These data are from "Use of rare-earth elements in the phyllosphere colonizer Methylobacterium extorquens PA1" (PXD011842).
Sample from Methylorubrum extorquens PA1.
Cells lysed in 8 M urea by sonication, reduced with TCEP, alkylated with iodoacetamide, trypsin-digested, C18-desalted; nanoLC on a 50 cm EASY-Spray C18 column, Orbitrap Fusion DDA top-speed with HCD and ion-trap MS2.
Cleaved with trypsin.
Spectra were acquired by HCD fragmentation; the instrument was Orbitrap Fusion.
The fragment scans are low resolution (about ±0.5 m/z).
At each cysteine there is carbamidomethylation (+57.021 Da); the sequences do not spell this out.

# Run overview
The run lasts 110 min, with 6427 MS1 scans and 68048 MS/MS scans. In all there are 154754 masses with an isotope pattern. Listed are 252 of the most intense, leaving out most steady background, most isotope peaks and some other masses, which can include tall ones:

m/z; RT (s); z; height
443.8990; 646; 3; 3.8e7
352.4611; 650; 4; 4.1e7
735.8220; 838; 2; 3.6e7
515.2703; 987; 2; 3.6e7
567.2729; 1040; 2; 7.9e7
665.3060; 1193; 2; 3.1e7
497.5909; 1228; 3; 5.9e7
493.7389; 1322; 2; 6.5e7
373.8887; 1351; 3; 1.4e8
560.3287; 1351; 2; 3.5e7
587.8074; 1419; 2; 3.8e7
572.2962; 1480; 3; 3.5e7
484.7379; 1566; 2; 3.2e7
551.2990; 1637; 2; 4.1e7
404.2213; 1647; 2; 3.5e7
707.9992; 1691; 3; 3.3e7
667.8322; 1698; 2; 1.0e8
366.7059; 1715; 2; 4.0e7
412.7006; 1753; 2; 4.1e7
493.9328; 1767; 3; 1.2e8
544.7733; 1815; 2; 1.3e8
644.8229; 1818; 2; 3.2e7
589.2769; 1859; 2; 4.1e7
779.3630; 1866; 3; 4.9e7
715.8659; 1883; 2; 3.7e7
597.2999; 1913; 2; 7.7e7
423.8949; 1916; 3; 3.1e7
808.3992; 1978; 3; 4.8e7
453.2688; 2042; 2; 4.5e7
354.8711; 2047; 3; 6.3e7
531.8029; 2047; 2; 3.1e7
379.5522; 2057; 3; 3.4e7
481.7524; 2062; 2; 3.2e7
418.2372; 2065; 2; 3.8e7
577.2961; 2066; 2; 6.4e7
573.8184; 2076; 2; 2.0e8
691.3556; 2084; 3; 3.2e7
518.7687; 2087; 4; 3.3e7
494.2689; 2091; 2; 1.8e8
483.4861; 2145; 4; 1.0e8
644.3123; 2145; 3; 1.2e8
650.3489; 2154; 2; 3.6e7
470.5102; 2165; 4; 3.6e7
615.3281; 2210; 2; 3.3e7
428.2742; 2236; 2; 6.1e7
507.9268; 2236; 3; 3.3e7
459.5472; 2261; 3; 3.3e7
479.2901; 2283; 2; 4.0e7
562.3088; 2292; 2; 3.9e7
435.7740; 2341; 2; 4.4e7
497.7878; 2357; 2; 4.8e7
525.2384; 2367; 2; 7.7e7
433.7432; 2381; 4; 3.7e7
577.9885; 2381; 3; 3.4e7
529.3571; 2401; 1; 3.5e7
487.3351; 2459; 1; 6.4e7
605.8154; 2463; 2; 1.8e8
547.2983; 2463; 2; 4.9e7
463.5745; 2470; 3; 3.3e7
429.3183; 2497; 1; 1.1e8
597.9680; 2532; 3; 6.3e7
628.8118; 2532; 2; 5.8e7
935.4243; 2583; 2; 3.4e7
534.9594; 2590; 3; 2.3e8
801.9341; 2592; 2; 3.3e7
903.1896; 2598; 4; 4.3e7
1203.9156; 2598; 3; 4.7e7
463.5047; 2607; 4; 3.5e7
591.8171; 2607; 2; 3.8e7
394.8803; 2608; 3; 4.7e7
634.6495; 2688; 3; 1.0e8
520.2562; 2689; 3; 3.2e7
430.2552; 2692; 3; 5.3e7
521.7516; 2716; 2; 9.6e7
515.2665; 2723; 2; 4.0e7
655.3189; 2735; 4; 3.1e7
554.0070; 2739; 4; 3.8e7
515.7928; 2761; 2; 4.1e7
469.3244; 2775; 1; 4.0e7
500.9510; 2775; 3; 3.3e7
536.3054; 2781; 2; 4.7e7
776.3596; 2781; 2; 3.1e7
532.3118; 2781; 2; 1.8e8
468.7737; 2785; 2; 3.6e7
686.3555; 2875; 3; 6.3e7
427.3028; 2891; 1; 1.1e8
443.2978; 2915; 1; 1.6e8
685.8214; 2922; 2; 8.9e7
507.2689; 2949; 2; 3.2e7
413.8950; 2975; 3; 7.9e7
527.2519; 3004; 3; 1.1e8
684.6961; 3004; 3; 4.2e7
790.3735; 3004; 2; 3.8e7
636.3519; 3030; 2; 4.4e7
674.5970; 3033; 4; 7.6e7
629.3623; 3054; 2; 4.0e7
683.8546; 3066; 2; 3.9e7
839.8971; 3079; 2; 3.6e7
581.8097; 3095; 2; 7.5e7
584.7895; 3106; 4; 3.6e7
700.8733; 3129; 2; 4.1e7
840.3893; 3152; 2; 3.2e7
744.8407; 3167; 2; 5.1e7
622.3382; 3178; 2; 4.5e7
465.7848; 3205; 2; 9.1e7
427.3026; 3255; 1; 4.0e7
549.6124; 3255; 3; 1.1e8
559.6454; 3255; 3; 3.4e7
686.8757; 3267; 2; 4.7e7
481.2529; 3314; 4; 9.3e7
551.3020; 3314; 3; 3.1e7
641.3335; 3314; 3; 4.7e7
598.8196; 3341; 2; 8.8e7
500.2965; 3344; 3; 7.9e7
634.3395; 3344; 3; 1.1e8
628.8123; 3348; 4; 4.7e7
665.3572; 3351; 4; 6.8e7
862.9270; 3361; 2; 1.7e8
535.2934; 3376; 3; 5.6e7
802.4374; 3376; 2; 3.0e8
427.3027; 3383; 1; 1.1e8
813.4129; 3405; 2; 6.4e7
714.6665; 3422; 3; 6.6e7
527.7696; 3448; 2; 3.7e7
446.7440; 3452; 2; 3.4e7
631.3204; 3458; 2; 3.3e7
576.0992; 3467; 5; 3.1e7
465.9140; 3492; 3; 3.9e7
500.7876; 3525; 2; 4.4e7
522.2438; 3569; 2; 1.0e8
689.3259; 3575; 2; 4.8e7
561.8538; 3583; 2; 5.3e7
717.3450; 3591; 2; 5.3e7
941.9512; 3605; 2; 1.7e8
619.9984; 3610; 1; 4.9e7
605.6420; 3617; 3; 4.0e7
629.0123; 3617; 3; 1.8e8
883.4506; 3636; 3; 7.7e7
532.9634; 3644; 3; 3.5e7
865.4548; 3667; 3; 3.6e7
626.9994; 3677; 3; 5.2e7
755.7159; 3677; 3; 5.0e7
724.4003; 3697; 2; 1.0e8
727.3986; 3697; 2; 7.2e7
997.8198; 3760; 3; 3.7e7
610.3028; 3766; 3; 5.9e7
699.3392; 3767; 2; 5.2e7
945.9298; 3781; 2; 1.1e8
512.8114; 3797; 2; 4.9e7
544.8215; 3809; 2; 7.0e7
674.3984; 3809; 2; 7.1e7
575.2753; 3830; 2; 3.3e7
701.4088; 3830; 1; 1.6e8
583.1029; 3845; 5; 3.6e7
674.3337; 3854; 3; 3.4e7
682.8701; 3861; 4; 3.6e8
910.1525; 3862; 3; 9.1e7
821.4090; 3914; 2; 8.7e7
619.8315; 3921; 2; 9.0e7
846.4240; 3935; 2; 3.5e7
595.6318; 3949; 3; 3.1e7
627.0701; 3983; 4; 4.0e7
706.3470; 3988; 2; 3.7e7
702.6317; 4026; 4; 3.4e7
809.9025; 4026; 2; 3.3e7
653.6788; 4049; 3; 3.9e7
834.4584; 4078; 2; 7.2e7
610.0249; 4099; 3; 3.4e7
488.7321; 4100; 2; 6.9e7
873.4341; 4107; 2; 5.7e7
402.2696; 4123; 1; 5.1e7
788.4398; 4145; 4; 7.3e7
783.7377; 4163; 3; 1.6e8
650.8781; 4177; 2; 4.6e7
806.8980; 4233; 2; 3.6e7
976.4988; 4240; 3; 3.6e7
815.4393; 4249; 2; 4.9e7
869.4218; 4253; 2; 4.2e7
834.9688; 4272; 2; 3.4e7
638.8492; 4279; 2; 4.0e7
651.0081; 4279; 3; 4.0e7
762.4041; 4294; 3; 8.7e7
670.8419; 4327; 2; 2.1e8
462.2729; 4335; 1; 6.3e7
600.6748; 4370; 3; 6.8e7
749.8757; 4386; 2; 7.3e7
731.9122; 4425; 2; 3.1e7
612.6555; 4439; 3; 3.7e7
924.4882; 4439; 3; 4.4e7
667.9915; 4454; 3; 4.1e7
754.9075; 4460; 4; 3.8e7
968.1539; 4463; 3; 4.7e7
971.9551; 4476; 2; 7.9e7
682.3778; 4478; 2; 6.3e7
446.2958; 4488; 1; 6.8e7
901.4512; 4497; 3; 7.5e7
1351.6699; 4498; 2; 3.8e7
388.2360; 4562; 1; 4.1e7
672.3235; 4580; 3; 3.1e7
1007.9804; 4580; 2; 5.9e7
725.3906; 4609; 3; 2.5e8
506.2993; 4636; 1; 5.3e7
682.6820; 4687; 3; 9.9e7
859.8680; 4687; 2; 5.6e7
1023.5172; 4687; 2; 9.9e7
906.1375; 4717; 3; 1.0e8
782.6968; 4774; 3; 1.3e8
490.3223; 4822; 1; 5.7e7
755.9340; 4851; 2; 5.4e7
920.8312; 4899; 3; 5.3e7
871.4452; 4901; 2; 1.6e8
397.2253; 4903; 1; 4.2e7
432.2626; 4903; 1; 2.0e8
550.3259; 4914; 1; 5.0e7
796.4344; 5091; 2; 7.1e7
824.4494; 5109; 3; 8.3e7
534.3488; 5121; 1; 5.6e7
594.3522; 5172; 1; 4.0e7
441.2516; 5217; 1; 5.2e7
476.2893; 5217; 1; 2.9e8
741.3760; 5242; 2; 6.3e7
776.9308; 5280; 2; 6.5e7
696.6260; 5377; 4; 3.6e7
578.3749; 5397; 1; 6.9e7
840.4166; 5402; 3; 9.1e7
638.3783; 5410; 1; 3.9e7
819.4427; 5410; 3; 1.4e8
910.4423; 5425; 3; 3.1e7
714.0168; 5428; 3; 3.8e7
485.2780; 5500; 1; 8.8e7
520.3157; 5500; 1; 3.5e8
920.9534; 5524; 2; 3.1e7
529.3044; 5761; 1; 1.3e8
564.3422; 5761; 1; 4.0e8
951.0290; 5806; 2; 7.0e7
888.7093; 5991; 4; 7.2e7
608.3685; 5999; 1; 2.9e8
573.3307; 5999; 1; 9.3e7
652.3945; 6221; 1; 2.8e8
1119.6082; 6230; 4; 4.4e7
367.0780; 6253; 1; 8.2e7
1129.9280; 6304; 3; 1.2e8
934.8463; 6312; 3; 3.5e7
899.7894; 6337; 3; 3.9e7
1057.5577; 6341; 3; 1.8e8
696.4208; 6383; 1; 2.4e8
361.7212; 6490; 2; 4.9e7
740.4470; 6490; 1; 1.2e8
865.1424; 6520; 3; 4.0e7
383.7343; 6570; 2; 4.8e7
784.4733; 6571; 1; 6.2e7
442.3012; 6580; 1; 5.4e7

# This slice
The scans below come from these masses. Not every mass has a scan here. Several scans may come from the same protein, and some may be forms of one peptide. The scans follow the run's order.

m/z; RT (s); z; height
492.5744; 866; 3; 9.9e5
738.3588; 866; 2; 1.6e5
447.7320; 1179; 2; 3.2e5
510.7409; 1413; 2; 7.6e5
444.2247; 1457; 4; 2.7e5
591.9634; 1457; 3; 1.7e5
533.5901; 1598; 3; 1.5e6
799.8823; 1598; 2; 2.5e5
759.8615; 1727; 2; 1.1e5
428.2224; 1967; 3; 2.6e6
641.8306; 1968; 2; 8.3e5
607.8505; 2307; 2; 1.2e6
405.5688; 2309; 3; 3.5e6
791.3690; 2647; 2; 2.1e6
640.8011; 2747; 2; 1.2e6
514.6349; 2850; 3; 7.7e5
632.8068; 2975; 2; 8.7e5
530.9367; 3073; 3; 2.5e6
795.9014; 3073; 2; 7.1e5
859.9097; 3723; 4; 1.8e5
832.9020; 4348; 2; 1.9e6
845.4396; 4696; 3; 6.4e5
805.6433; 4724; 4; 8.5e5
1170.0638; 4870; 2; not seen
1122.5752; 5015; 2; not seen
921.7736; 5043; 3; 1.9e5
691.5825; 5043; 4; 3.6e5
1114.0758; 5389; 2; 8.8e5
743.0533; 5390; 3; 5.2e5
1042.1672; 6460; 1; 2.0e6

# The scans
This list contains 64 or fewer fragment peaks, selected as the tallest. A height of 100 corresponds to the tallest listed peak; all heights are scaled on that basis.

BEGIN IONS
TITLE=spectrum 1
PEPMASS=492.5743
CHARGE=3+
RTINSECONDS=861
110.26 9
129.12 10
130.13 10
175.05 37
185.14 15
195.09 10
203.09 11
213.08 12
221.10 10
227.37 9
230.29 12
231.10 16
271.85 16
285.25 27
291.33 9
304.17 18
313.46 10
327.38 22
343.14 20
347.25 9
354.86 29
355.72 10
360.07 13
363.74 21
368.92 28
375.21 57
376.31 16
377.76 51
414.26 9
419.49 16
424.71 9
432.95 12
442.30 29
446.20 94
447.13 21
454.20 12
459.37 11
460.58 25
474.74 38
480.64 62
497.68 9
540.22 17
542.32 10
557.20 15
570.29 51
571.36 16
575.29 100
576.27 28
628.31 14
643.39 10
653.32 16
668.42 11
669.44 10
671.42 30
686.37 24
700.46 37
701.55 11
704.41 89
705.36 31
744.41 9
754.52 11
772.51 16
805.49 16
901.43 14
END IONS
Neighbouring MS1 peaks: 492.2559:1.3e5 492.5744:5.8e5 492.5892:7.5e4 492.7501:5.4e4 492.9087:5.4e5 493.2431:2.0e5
Assigned peaks: y1 at 175.05; y2 at 304.17; b3 at 343.14; y3 at 375.21; y3 M+1 at 376.31; b7-H2O²⁺ at 377.76; a4 at 414.26; b4 or b8-H2O²⁺ at 442.30; y4 at 446.20; y4 M+1 at 447.13; y8²⁺ at 454.20; a5 or b10-H2O²⁺ at 542.32; b5 at 570.29; b5 M+1 at 571.36; y5 at 575.29; y5 M+1 at 576.27; b6-H2O at 653.32; b6 at 671.42; y6 at 704.41; y6 M+1 at 705.36; y7 at 805.49; b8 at 901.43
Leading candidate: ADRVQTTEEAAER (confident, 99%)

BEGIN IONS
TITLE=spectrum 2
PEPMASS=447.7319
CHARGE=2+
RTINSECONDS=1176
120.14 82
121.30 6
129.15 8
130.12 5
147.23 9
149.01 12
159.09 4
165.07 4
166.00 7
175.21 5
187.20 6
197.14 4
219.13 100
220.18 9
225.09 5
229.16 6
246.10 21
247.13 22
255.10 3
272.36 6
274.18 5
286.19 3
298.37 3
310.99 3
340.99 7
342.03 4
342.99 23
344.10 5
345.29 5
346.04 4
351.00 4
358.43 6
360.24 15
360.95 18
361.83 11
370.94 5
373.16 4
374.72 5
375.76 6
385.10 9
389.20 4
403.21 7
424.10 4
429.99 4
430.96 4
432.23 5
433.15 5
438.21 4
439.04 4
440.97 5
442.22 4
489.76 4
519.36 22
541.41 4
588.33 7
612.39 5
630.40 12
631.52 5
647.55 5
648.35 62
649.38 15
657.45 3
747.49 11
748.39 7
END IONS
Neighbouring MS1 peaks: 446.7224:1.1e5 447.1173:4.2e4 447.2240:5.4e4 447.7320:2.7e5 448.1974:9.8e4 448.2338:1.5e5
Assigned peaks: y1-H2O at 129.15; y1 at 147.23; a2 at 219.13; y2 at 246.10; b2 at 247.13; y4 at 432.23; y5 at 519.36; y6-H2O at 630.40; y6-H2O M+1 at 631.52; y6 at 648.35; y7 at 747.49
Leading candidate: FVESGEVK (confident, 99%)

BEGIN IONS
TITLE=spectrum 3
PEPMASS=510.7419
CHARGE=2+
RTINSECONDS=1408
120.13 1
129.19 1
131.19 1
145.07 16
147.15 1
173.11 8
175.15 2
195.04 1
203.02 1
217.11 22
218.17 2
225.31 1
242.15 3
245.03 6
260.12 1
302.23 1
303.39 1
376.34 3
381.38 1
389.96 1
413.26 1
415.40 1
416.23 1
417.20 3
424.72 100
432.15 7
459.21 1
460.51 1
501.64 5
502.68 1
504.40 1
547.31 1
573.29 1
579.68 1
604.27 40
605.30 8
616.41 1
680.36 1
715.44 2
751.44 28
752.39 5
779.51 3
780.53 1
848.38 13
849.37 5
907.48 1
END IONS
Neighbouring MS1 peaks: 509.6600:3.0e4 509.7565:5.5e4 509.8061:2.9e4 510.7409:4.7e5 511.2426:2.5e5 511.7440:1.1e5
Assigned peaks: a2 at 145.07; b2 at 173.11; y1 at 175.15; a3 at 242.15; y6²⁺ at 376.34; b4 at 417.20; y7²⁺ at 424.72; y3 at 432.15; y5 at 604.27; y5 M+1 at 605.30; y6 at 751.44; y6 M+1 at 752.39; y7 at 848.38; y7 M+1 at 849.37
Leading candidate: TAPFGDQER (confident, 99%)

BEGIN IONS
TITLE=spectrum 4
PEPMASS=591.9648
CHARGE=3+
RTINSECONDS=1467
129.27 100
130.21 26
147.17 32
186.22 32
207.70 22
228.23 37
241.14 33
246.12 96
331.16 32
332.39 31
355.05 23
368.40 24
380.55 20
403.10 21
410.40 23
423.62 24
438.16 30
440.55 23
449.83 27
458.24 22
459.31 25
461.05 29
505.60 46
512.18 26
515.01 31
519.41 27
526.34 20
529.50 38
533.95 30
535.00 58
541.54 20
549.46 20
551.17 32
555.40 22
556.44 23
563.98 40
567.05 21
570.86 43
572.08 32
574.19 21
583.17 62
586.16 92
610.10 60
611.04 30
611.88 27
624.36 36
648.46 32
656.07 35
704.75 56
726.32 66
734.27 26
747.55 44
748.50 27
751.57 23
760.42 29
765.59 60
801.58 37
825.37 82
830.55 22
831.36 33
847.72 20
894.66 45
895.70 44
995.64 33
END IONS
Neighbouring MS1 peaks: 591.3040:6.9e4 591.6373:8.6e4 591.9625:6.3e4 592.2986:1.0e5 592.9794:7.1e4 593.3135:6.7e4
Compared with scan 2, the neutral mass is about 879.42 Da heavier. Recurring here: scan 2's y1, y2, y5, y6 and y7.
Assigned peaks: y1-H2O at 129.27; y1 at 147.17; y2-H2O at 228.23; y2 at 246.12; a5 at 410.40; b5 at 438.16; y9²⁺ at 512.18; y5 at 519.41; y15³⁺ at 535.00; b11²⁺ at 563.98; y10-H2O²⁺ at 567.05; p-H2O³⁺ at 586.16; b7 at 624.36; y6 at 648.46; y13²⁺ at 704.75; y7 at 747.55; y7 M+1 at 748.50; y15²⁺ at 801.58; y8 at 894.66
Leading candidate: ATGHADAQKFVESGEVK (confident, 99%)

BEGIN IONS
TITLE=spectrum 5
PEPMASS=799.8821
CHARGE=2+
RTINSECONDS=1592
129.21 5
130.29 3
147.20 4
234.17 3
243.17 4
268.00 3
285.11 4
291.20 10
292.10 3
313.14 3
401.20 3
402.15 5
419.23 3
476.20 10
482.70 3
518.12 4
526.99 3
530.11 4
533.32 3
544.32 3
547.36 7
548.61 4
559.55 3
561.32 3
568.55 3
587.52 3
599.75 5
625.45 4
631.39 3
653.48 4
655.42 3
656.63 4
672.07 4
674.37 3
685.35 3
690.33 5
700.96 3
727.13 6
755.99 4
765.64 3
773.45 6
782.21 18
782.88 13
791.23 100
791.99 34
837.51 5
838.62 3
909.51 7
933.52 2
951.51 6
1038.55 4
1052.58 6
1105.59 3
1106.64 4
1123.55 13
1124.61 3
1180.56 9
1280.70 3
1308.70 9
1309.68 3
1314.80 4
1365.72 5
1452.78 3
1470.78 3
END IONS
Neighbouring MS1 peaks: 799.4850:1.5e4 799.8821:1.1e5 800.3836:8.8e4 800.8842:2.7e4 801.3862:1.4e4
Assigned peaks: y1-H2O at 129.21; y1 at 147.20; y2 at 234.17; b2 at 285.11; y3 at 291.20; y4-H2O at 401.20; y4 at 419.23; y5 or b7²⁺ at 476.20; a4 at 533.32; b4-NH3 at 544.32; y6 at 547.36; b4 at 561.32; y7-NH3 at 631.39; b5 at 690.33; p-H2O²⁺ at 791.23; b6 at 837.51; b6 M+1 at 838.62; y9 at 909.51; b7-H2O at 933.52; b7 at 951.51; y10 at 1038.55; b8 at 1052.58; b9-H2O at 1105.59; b9-NH3 at 1106.64; b9 at 1123.55; b9 M+1 at 1124.61; b10 at 1180.56; a11 at 1280.70; b11 at 1308.70; b11 M+1 at 1309.68; y12 at 1314.80; b12 at 1365.72; y13 at 1470.78
Leading candidate: QRFEEFNTAGQGSK (confident, 99%)

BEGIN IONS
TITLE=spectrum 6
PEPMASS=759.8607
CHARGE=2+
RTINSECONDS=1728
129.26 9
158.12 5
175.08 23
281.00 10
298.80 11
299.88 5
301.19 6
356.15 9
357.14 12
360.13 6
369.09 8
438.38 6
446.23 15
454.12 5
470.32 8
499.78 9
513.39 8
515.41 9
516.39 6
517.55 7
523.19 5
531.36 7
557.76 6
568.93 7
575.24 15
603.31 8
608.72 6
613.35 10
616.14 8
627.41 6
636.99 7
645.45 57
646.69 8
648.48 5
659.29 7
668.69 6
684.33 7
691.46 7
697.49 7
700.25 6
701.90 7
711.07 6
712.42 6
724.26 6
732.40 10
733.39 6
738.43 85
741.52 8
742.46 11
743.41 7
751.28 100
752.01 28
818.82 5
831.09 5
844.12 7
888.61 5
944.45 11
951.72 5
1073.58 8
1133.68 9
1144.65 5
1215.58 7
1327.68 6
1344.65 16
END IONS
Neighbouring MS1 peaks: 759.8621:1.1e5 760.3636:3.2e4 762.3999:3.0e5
Assigned peaks: -
Leading candidate: no reliable match

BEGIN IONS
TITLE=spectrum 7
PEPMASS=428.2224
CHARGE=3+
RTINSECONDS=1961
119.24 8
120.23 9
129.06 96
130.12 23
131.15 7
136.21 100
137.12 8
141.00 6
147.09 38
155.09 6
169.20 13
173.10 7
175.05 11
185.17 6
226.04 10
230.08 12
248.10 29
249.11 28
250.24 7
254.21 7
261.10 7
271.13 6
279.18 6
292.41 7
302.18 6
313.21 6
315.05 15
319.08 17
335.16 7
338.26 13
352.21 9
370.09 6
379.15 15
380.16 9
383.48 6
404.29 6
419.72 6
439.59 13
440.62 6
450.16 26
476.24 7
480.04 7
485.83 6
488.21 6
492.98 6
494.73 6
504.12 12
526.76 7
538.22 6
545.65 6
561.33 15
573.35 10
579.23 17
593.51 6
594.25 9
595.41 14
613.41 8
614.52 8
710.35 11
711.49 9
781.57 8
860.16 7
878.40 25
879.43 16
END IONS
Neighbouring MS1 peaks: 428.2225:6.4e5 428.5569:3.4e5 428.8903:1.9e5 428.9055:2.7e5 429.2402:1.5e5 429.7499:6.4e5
Assigned peaks: y1-H2O at 129.06; immonium Y at 136.21; y1 at 147.09; y2-H2O at 230.08; y2 at 248.10; y3 at 379.15; y8²⁺ at 439.59; y4 at 450.16; y9²⁺ at 504.12; b5 at 573.35; y5 at 579.23; y6 at 710.35; y8 at 878.40; y8 M+1 at 879.43
Leading candidate: YLKPAMEAMTK (confident, 99%)

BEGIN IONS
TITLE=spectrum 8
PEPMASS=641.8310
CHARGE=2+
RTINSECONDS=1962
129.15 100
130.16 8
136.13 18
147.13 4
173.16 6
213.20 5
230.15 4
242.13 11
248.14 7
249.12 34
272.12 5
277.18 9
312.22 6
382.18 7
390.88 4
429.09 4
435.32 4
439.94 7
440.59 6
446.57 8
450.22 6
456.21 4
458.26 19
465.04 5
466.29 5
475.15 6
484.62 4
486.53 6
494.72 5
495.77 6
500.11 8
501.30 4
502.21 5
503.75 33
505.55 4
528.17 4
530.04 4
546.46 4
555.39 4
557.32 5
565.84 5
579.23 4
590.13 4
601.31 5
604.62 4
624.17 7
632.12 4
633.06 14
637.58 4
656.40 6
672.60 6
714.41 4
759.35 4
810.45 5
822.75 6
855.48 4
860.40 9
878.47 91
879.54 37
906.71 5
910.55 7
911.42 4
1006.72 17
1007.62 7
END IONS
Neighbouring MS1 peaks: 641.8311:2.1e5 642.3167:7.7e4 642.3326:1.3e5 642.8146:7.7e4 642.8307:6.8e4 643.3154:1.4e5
The same neutral mass as scan 7, in a different charge state and at about the same time. The peaks in common include scan 7's y1, y2, y4, y5, y8 and y9²⁺.
Assigned peaks: y1-H2O at 129.15; y1 at 147.13; y2-H2O at 230.15; y2 at 248.14; a2 at 249.12; b2 at 277.18; y4 at 450.22; b4 at 502.21; y9²⁺ at 503.75; b5-H2O at 555.39; y5 at 579.23; p-H2O²⁺ at 633.06; y8-H2O at 860.40; y8 at 878.47; y8 M+1 at 879.54; y9 at 1006.72
Leading candidate: YLKPAMEAMTK (confident, 99%)

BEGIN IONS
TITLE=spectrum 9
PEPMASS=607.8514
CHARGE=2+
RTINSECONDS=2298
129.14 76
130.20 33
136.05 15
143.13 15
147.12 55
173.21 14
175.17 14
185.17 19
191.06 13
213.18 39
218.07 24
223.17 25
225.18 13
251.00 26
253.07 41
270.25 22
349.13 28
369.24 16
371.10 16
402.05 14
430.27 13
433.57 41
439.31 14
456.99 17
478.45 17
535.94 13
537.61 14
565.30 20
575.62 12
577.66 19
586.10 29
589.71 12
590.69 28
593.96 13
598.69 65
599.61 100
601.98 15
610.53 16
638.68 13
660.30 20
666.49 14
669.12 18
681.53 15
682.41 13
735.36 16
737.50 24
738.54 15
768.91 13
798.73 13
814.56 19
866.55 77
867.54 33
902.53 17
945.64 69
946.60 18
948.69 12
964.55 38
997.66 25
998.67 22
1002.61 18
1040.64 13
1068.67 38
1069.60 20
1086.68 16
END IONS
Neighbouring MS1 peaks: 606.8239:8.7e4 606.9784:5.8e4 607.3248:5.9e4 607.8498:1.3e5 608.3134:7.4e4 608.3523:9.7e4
Assigned peaks: y1-H2O at 129.14; y1 at 147.12; y2 at 218.07; b2 at 270.25; y3 at 349.13; p-H2O²⁺ at 598.69; b6 at 666.49; y7 at 735.36; b7 at 737.50; b8 at 866.55; b8 M+1 at 867.54; y9 at 945.64; y9 M+1 at 946.60; b9 at 997.66; a10 at 1040.64; b10 at 1068.67; b10 M+1 at 1069.60
Leading candidate: IRPISVAEMAK (confident, 99%)

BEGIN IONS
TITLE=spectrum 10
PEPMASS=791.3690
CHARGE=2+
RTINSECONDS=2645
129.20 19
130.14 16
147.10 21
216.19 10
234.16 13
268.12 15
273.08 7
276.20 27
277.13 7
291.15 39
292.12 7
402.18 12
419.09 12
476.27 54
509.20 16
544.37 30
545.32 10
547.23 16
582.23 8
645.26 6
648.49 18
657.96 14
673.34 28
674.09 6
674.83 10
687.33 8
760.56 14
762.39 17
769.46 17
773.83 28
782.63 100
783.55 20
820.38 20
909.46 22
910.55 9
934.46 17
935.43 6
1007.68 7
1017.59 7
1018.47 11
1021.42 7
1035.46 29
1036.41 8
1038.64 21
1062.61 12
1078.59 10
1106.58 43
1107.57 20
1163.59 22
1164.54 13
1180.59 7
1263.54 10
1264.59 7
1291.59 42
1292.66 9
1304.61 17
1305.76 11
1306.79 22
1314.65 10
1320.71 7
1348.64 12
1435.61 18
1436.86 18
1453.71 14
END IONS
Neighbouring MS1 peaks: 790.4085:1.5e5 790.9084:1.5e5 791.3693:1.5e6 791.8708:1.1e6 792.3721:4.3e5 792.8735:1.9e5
Compared with scan 5, this peptide measures about 17.03 Da lighter. Shared peaks include that scan's y1, y2, y3, y6, y9, y10 and y12. Shifted by that mass: scan 5's b2 to 268.12, b4 to 544.37, b5 to 673.34, b6 to 820.38, b7 to 934.46.
Assigned peaks: y1-H2O at 129.20; y1 at 147.10; y2-H2O at 216.19; y2 at 234.16; b2 at 268.12; y3-H2O at 273.08; y3 at 291.15; y4-NH3 at 402.18; y5 at 476.27; b4 at 544.37; b4 M+1 at 545.32; y6 at 547.23; b10²⁺ at 582.23; a5 at 645.26; y7 at 648.49; y12²⁺ at 657.96; b5 at 673.34; b12²⁺ at 674.83; y8 at 762.39; p-H2O²⁺ at 782.63; b6 at 820.38; y9 at 909.46; y9 M+1 at 910.55; b7 at 934.46; b7 M+1 at 935.43; b8-H2O at 1017.59; b8-NH3 at 1018.47; y10-NH3 at 1021.42; b8 at 1035.46; b8 M+1 at 1036.41; y10 at 1038.64; b9 at 1106.58; b9 M+1 at 1107.57; b10 at 1163.59; b10 M+1 at 1164.54; b11 at 1291.59; b11 M+1 at 1292.66; y12 at 1314.65; a12 at 1320.71; b12 at 1348.64; b13 at 1435.61; y13-NH3 at 1453.71
Leading candidate: [-17.0265]-QRFEEFNTAGQGSK (confident, 99%)

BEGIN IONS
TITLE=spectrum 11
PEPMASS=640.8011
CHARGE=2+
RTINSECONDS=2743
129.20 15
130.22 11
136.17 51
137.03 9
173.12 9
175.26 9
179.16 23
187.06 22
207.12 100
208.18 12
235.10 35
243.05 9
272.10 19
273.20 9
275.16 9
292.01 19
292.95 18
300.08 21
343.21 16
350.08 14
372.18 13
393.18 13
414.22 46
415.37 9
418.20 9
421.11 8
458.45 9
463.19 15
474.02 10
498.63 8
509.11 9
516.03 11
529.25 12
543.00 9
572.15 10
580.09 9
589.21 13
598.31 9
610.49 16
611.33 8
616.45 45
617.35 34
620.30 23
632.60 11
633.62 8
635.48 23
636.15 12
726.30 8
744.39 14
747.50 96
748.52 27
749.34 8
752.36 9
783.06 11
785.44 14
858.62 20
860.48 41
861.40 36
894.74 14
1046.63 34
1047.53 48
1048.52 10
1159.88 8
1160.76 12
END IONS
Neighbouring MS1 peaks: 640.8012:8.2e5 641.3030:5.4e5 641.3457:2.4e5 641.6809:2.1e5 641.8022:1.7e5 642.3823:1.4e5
Assigned peaks: immonium Y at 136.17; y1 at 175.26; a2 at 207.12; b2 at 235.10; y2 at 272.10; b3 at 292.01; y3 at 343.21; a4 at 393.18; y4 at 414.22; y4 M+1 at 415.37; b4 at 421.11; y5 at 529.25; y6-H2O at 598.31; y6 at 616.45; y7 at 747.50; y7 M+1 at 748.52; b7 at 752.36; y8 at 860.48; y10 at 1046.63
Leading candidate: AYGELMSDAAPR (confident, 99%)

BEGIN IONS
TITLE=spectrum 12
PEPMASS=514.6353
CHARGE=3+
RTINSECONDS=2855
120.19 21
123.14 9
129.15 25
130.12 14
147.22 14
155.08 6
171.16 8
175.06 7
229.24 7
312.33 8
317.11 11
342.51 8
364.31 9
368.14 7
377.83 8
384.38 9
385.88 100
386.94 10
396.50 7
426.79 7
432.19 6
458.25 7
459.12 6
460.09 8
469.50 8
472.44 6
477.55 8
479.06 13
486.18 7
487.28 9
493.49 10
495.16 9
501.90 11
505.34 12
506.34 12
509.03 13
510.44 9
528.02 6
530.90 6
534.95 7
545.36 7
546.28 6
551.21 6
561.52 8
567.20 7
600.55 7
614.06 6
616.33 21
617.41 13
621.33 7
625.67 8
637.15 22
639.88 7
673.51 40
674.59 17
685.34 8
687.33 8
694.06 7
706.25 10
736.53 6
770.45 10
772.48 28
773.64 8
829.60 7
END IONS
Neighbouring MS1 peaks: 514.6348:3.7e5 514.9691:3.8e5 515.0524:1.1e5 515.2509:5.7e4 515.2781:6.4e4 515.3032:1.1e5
Assigned peaks: y1-H2O at 129.15; y1 at 147.22; b2 at 171.16; a4 at 384.38; y8²⁺ at 385.88; p-H2O³⁺ at 509.03; y6 at 616.33; y7 at 673.51; y7 M+1 at 674.59; b7 at 685.34; y8 at 770.45; b8 at 772.48; b8 M+1 at 773.64
Leading candidate: LGLKTDGSPGGVTVLK (confident, 99%)

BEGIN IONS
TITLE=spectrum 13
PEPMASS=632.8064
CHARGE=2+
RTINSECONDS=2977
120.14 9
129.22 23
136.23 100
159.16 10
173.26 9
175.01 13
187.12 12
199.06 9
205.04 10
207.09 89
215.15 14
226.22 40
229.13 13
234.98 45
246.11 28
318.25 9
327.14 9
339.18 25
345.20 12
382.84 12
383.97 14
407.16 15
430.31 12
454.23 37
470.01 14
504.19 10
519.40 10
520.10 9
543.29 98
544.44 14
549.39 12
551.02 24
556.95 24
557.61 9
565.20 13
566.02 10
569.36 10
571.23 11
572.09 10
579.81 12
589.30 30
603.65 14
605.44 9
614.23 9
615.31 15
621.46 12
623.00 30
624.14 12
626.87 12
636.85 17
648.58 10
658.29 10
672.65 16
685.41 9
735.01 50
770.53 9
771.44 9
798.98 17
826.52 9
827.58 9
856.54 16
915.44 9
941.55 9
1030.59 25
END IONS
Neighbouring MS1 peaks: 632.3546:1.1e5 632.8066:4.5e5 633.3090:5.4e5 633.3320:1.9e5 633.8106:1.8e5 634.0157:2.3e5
Assigned peaks: y2-H2O at 187.12; y2 at 205.04; a2 at 207.09; b2 at 234.98; y3 at 318.25; b4 at 407.16; y5 at 543.29; y5 M+1 at 544.44; b6-H2O at 589.30; y6 at 658.29; y7 at 771.44; y9 at 915.44; y10 at 1030.59
Leading candidate: YAN[+0.9840]GSLDPKIDA (confident, 99%)

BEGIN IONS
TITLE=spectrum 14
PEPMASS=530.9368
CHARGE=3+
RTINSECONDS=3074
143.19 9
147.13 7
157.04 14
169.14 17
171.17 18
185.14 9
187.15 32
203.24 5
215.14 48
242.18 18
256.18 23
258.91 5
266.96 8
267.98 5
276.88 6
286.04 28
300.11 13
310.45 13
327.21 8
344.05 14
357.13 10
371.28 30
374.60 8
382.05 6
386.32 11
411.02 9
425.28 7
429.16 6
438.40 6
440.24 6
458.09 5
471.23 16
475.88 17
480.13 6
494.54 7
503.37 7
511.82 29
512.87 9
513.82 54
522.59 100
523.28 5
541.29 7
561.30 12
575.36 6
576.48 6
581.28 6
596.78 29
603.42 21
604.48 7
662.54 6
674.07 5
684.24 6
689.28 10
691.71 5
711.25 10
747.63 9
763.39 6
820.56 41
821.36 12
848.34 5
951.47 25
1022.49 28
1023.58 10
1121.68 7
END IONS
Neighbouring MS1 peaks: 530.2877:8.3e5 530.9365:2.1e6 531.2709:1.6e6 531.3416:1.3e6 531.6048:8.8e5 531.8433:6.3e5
Assigned peaks: y1 at 147.13; a2 at 187.15; b2 at 215.14; b3 at 286.04; y2 at 310.45; a4 at 371.28; b8²⁺ at 386.32; y8²⁺ at 411.02; y4 at 438.40; y10²⁺ at 511.82; y11²⁺ at 561.30; y5 at 575.36; y12²⁺ or b13-H2O²⁺ at 596.78; y6 at 662.54; y14²⁺ at 689.28; y7 at 763.39; y8 at 820.56; y8 M+1 at 821.36; y9 at 951.47; y10 at 1022.49; y10 M+1 at 1023.58; y11 at 1121.68
Leading candidate: VDALAVAMGTSHGAYK (confident, 99%)

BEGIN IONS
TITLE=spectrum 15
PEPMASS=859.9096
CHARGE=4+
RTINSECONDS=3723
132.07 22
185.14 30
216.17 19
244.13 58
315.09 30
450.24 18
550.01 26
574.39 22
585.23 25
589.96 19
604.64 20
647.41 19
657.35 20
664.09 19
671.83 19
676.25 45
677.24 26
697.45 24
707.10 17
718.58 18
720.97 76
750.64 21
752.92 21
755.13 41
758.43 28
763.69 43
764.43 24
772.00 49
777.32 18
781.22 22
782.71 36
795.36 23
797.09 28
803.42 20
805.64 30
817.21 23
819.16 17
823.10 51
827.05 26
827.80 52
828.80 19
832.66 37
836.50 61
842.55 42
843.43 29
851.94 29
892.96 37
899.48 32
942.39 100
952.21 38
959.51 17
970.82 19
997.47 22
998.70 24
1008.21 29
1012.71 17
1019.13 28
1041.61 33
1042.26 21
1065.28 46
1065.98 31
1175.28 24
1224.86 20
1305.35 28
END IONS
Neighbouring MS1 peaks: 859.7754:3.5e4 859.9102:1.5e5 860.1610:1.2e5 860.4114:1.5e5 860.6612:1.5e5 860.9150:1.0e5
Assigned peaks: a2 or y3²⁺ at 216.17; b2 at 244.13; b3 at 315.09; y7²⁺ or a4 at 450.24; y9²⁺ at 550.01; b11²⁺ at 585.23; y12²⁺ at 657.35; b14²⁺ at 720.97; y14²⁺ at 772.00; b15²⁺ at 777.32; b16²⁺ at 827.05; y15²⁺ at 836.50; y16²⁺ at 892.96; y7 at 899.48; y17²⁺ at 942.39; y29³⁺ at 1041.61; y30³⁺ at 1065.28; y24²⁺ at 1305.35
Leading candidate: GWAYAAAHPDEAAEIVLENDASGAQTETHQKR (fairly confident, 90%)

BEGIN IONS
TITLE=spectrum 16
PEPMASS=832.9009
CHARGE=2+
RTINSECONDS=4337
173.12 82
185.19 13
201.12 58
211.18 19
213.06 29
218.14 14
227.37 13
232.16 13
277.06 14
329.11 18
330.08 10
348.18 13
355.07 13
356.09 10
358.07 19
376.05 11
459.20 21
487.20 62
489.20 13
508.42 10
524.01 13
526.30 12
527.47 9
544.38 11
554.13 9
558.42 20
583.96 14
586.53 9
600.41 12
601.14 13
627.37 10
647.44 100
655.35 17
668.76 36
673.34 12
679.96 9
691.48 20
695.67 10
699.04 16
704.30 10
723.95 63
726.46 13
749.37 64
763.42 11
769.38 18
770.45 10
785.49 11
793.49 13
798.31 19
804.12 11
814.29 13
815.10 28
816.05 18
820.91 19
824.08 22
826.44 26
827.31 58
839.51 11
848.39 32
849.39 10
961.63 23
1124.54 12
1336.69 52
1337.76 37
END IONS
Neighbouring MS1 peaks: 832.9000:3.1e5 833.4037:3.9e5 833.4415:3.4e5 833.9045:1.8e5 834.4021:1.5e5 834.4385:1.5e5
Assigned peaks: a2 at 173.12; b2 at 201.12; y2 at 232.16; b3 at 329.11; y4-NH3 at 459.20; y11²⁺ at 668.76; b6 at 704.30; y12-H2O²⁺ at 723.95; y6 at 749.37; p-H2O²⁺ at 824.08; y7 at 848.39; y7 M+1 at 849.39; y8 at 961.63; y9 at 1124.54; y11 at 1336.69; y11 M+1 at 1337.76
Leading candidate: SIQPDYLVCLEDGR (confident, 99%)

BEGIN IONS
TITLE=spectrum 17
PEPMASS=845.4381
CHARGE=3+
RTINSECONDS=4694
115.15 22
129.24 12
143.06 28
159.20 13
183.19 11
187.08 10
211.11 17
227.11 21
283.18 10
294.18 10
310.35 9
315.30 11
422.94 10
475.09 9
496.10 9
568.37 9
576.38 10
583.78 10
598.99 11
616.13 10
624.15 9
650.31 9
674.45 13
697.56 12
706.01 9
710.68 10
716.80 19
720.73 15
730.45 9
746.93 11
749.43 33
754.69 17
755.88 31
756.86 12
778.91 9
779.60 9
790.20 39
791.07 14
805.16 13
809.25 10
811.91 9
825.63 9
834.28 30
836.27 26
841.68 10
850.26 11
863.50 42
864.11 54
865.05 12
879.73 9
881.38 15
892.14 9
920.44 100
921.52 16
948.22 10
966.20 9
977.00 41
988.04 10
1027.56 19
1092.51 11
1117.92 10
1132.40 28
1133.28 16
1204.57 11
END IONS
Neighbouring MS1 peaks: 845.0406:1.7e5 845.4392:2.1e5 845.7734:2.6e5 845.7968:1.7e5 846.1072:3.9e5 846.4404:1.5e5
Assigned peaks: a2 at 115.15; b2 at 143.06; y6 at 576.38; y15²⁺ at 754.69; y16²⁺ at 790.20; y17²⁺ at 863.50; y18²⁺ at 920.44; b10 at 1027.56; y22²⁺ at 1132.40; y12 at 1204.57
Leading candidate: AAEPLTILFASESGNSEKLAGDVSK (fairly confident, 90%)

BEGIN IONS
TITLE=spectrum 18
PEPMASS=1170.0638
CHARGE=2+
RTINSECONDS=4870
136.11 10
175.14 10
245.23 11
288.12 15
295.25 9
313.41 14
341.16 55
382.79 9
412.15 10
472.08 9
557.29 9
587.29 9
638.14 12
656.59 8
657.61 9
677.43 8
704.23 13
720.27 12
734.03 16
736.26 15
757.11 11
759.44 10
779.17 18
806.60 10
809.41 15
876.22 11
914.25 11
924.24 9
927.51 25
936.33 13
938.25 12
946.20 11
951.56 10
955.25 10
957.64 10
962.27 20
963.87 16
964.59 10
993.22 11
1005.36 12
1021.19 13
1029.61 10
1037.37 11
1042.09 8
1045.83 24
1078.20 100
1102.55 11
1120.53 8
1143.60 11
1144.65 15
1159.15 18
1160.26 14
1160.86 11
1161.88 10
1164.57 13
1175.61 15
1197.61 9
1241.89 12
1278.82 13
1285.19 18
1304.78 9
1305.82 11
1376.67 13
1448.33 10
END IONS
Assigned peaks: -
Leading candidate: unidentified

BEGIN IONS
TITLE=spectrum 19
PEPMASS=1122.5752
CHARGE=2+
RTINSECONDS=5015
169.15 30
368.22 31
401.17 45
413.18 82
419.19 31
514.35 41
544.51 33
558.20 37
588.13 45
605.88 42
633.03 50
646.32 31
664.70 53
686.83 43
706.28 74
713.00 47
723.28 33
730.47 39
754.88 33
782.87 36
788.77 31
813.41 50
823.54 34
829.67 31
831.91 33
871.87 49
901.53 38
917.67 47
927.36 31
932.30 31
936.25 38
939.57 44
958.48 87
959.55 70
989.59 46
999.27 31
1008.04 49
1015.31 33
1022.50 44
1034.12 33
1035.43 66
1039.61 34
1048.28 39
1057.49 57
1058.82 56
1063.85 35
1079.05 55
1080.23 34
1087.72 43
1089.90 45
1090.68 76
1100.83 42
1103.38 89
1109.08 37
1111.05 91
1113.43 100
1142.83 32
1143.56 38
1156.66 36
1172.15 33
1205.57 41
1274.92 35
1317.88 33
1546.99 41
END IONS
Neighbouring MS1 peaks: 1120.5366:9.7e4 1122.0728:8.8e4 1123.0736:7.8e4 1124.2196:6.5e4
Assigned peaks: y3-H2O at 401.17; b4 at 413.18; y3 at 419.19; y6 at 646.32; b8 at 813.41; y9 at 901.53; y10 at 958.48; b10 at 1039.61; y11 at 1057.49; p-H2O²⁺ at 1113.43; y13 at 1317.88
Leading candidate: LPSDPSTDIIM[+15.9949]VGPGTGVAPFR via the M+1 peak (fairly confident, 90%)

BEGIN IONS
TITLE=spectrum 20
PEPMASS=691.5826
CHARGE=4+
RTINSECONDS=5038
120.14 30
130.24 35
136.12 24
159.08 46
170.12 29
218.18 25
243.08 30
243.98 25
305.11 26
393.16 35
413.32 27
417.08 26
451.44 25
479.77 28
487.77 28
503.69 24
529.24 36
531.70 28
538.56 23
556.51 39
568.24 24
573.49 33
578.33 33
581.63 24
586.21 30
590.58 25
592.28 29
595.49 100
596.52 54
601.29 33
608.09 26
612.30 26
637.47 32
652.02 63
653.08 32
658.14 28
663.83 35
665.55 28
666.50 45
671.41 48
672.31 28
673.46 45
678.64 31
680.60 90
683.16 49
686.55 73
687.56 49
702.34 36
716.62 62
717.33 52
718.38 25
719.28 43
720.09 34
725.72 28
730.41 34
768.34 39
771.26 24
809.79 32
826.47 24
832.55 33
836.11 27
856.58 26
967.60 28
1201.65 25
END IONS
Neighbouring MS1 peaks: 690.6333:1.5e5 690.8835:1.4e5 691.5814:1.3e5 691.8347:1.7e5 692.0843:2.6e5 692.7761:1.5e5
Assigned peaks: immonium F at 120.14; immonium Y at 136.12; immonium W at 159.08; y2 at 218.18; b6²⁺ at 393.16; b8²⁺ at 531.70; b9²⁺ at 595.49; b10²⁺ at 652.02; b11²⁺ at 716.62; y7 at 719.28; b17³⁺ at 725.72; b12²⁺ at 809.79; y8 at 832.55
Leading candidate: HFTHDFLYQLEWQDALEDGSLAK (fairly confident, 90%)

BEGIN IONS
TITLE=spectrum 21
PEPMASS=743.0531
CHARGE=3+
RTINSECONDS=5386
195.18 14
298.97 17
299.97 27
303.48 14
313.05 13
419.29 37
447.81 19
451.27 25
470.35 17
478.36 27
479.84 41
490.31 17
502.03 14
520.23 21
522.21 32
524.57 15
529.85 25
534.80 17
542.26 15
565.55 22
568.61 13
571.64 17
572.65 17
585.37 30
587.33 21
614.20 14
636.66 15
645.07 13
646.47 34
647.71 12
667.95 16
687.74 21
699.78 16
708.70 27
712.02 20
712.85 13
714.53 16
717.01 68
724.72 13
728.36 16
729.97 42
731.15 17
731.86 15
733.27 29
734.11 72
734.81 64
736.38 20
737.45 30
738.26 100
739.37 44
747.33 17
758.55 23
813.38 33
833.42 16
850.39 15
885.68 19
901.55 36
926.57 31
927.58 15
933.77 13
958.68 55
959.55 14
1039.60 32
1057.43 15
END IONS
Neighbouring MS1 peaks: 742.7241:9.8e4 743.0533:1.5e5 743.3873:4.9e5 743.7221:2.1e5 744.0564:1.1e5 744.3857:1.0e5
Assigned peaks: y3 at 419.29; y9²⁺ at 451.27; y10²⁺ at 479.84; y4 at 490.31; y6 at 646.47; p-H2O³⁺ at 737.45; y7 at 747.33; b8 at 813.38; y9 at 901.55; b9 at 926.57; b9 M+1 at 927.58; y10 at 958.68; y10 M+1 at 959.55; b10 at 1039.60
Leading candidate: LPSDPSTDIIMVGPGTGVAPFR (fairly confident, 90%)

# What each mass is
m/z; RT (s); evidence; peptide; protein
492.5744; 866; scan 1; ADRVQTTEEAAER; DUF1508 domain-containing protein (A0A1S1P5Y1)
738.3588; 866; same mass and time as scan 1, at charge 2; ADRVQTTEEAAER; DUF1508 domain-containing protein (A0A1S1P5Y1)
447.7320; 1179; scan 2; FVESGEVK; cysJ
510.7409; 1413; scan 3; TAPFGDQER; cysJ
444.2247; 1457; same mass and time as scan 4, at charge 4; ATGHADAQKFVESGEVK; cysJ
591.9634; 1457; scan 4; ATGHADAQKFVESGEVK; cysJ
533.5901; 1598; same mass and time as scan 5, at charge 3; QRFEEFNTAGQGSK; fba
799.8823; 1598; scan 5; QRFEEFNTAGQGSK; fba
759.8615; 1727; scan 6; unlabelled; -
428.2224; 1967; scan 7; YLKPAMEAMTK; fba
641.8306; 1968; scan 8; YLKPAMEAMTK; fba
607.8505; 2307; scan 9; IRPISVAEMAK; fba
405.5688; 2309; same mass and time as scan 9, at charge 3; IRPISVAEMAK; fba
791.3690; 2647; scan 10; [-17.0265]-QRFEEFNTAGQGSK; fba
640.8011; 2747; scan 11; AYGELMSDAAPR; cysJ
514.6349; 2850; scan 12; LGLKTDGSPGGVTVLK; Thiamine pyrimidine synthase (A0A2N9AU56)
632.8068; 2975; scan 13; YAN[+0.9840]GSLDPKIDA; fba
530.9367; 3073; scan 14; VDALAVAMGTSHGAYK; fba
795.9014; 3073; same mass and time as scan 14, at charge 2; VDALAVAMGTSHGAYK; fba
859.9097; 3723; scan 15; GWAYAAAHPDEAAEIVLENDASGAQTETHQKR; Thiamine pyrimidine synthase (A0A2N9AU56)
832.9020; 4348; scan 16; SIQPDYLVCLEDGR; mucR
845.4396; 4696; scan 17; AAEPLTILFASESGNSEKLAGDVSK; cysJ
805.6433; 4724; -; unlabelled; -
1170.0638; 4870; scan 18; unlabelled; -
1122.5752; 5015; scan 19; LPSDPSTDIIM[+15.9949]VGPGTGVAPFR via the M+1 peak; cysJ
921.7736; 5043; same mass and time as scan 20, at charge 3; HFTHDFLYQLEWQDALEDGSLAK; cysJ
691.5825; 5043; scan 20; HFTHDFLYQLEWQDALEDGSLAK; cysJ
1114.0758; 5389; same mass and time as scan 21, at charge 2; LPSDPSTDIIMVGPGTGVAPFR; cysJ
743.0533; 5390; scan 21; LPSDPSTDIIMVGPGTGVAPFR; cysJ
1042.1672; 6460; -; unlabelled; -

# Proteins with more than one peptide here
- Scans 2, 3, 4, 11, 17, 19, 20 and 21: 7 peptides of Sulfite reductase [NADPH] flavoprotein alpha-component (cysJ, A0A2N9ASB8, Methylorubrum extorquens). These scans cover residues 14-22, 67-91, 138-149, 332-348, 443-464 and 487-509 of its 595 residues.
- Scans 5, 7, 8, 9, 10, 13 and 14: 5 peptides of Fructose-1,6-bisphosphate aldolase (fba, A0A1S1NYK5, Methylorubrum extorquens). These scans cover residues 187-202, 304-314, 318-342 and 344-355 of its 355 residues.
- Scans 12 and 15: 2 peptides of Thiamine pyrimidine synthase (TK0001_4247, A0A2N9AU56, Methylorubrum extorquens). These scans cover residues 156-171 and 251-282 of its 370 residues.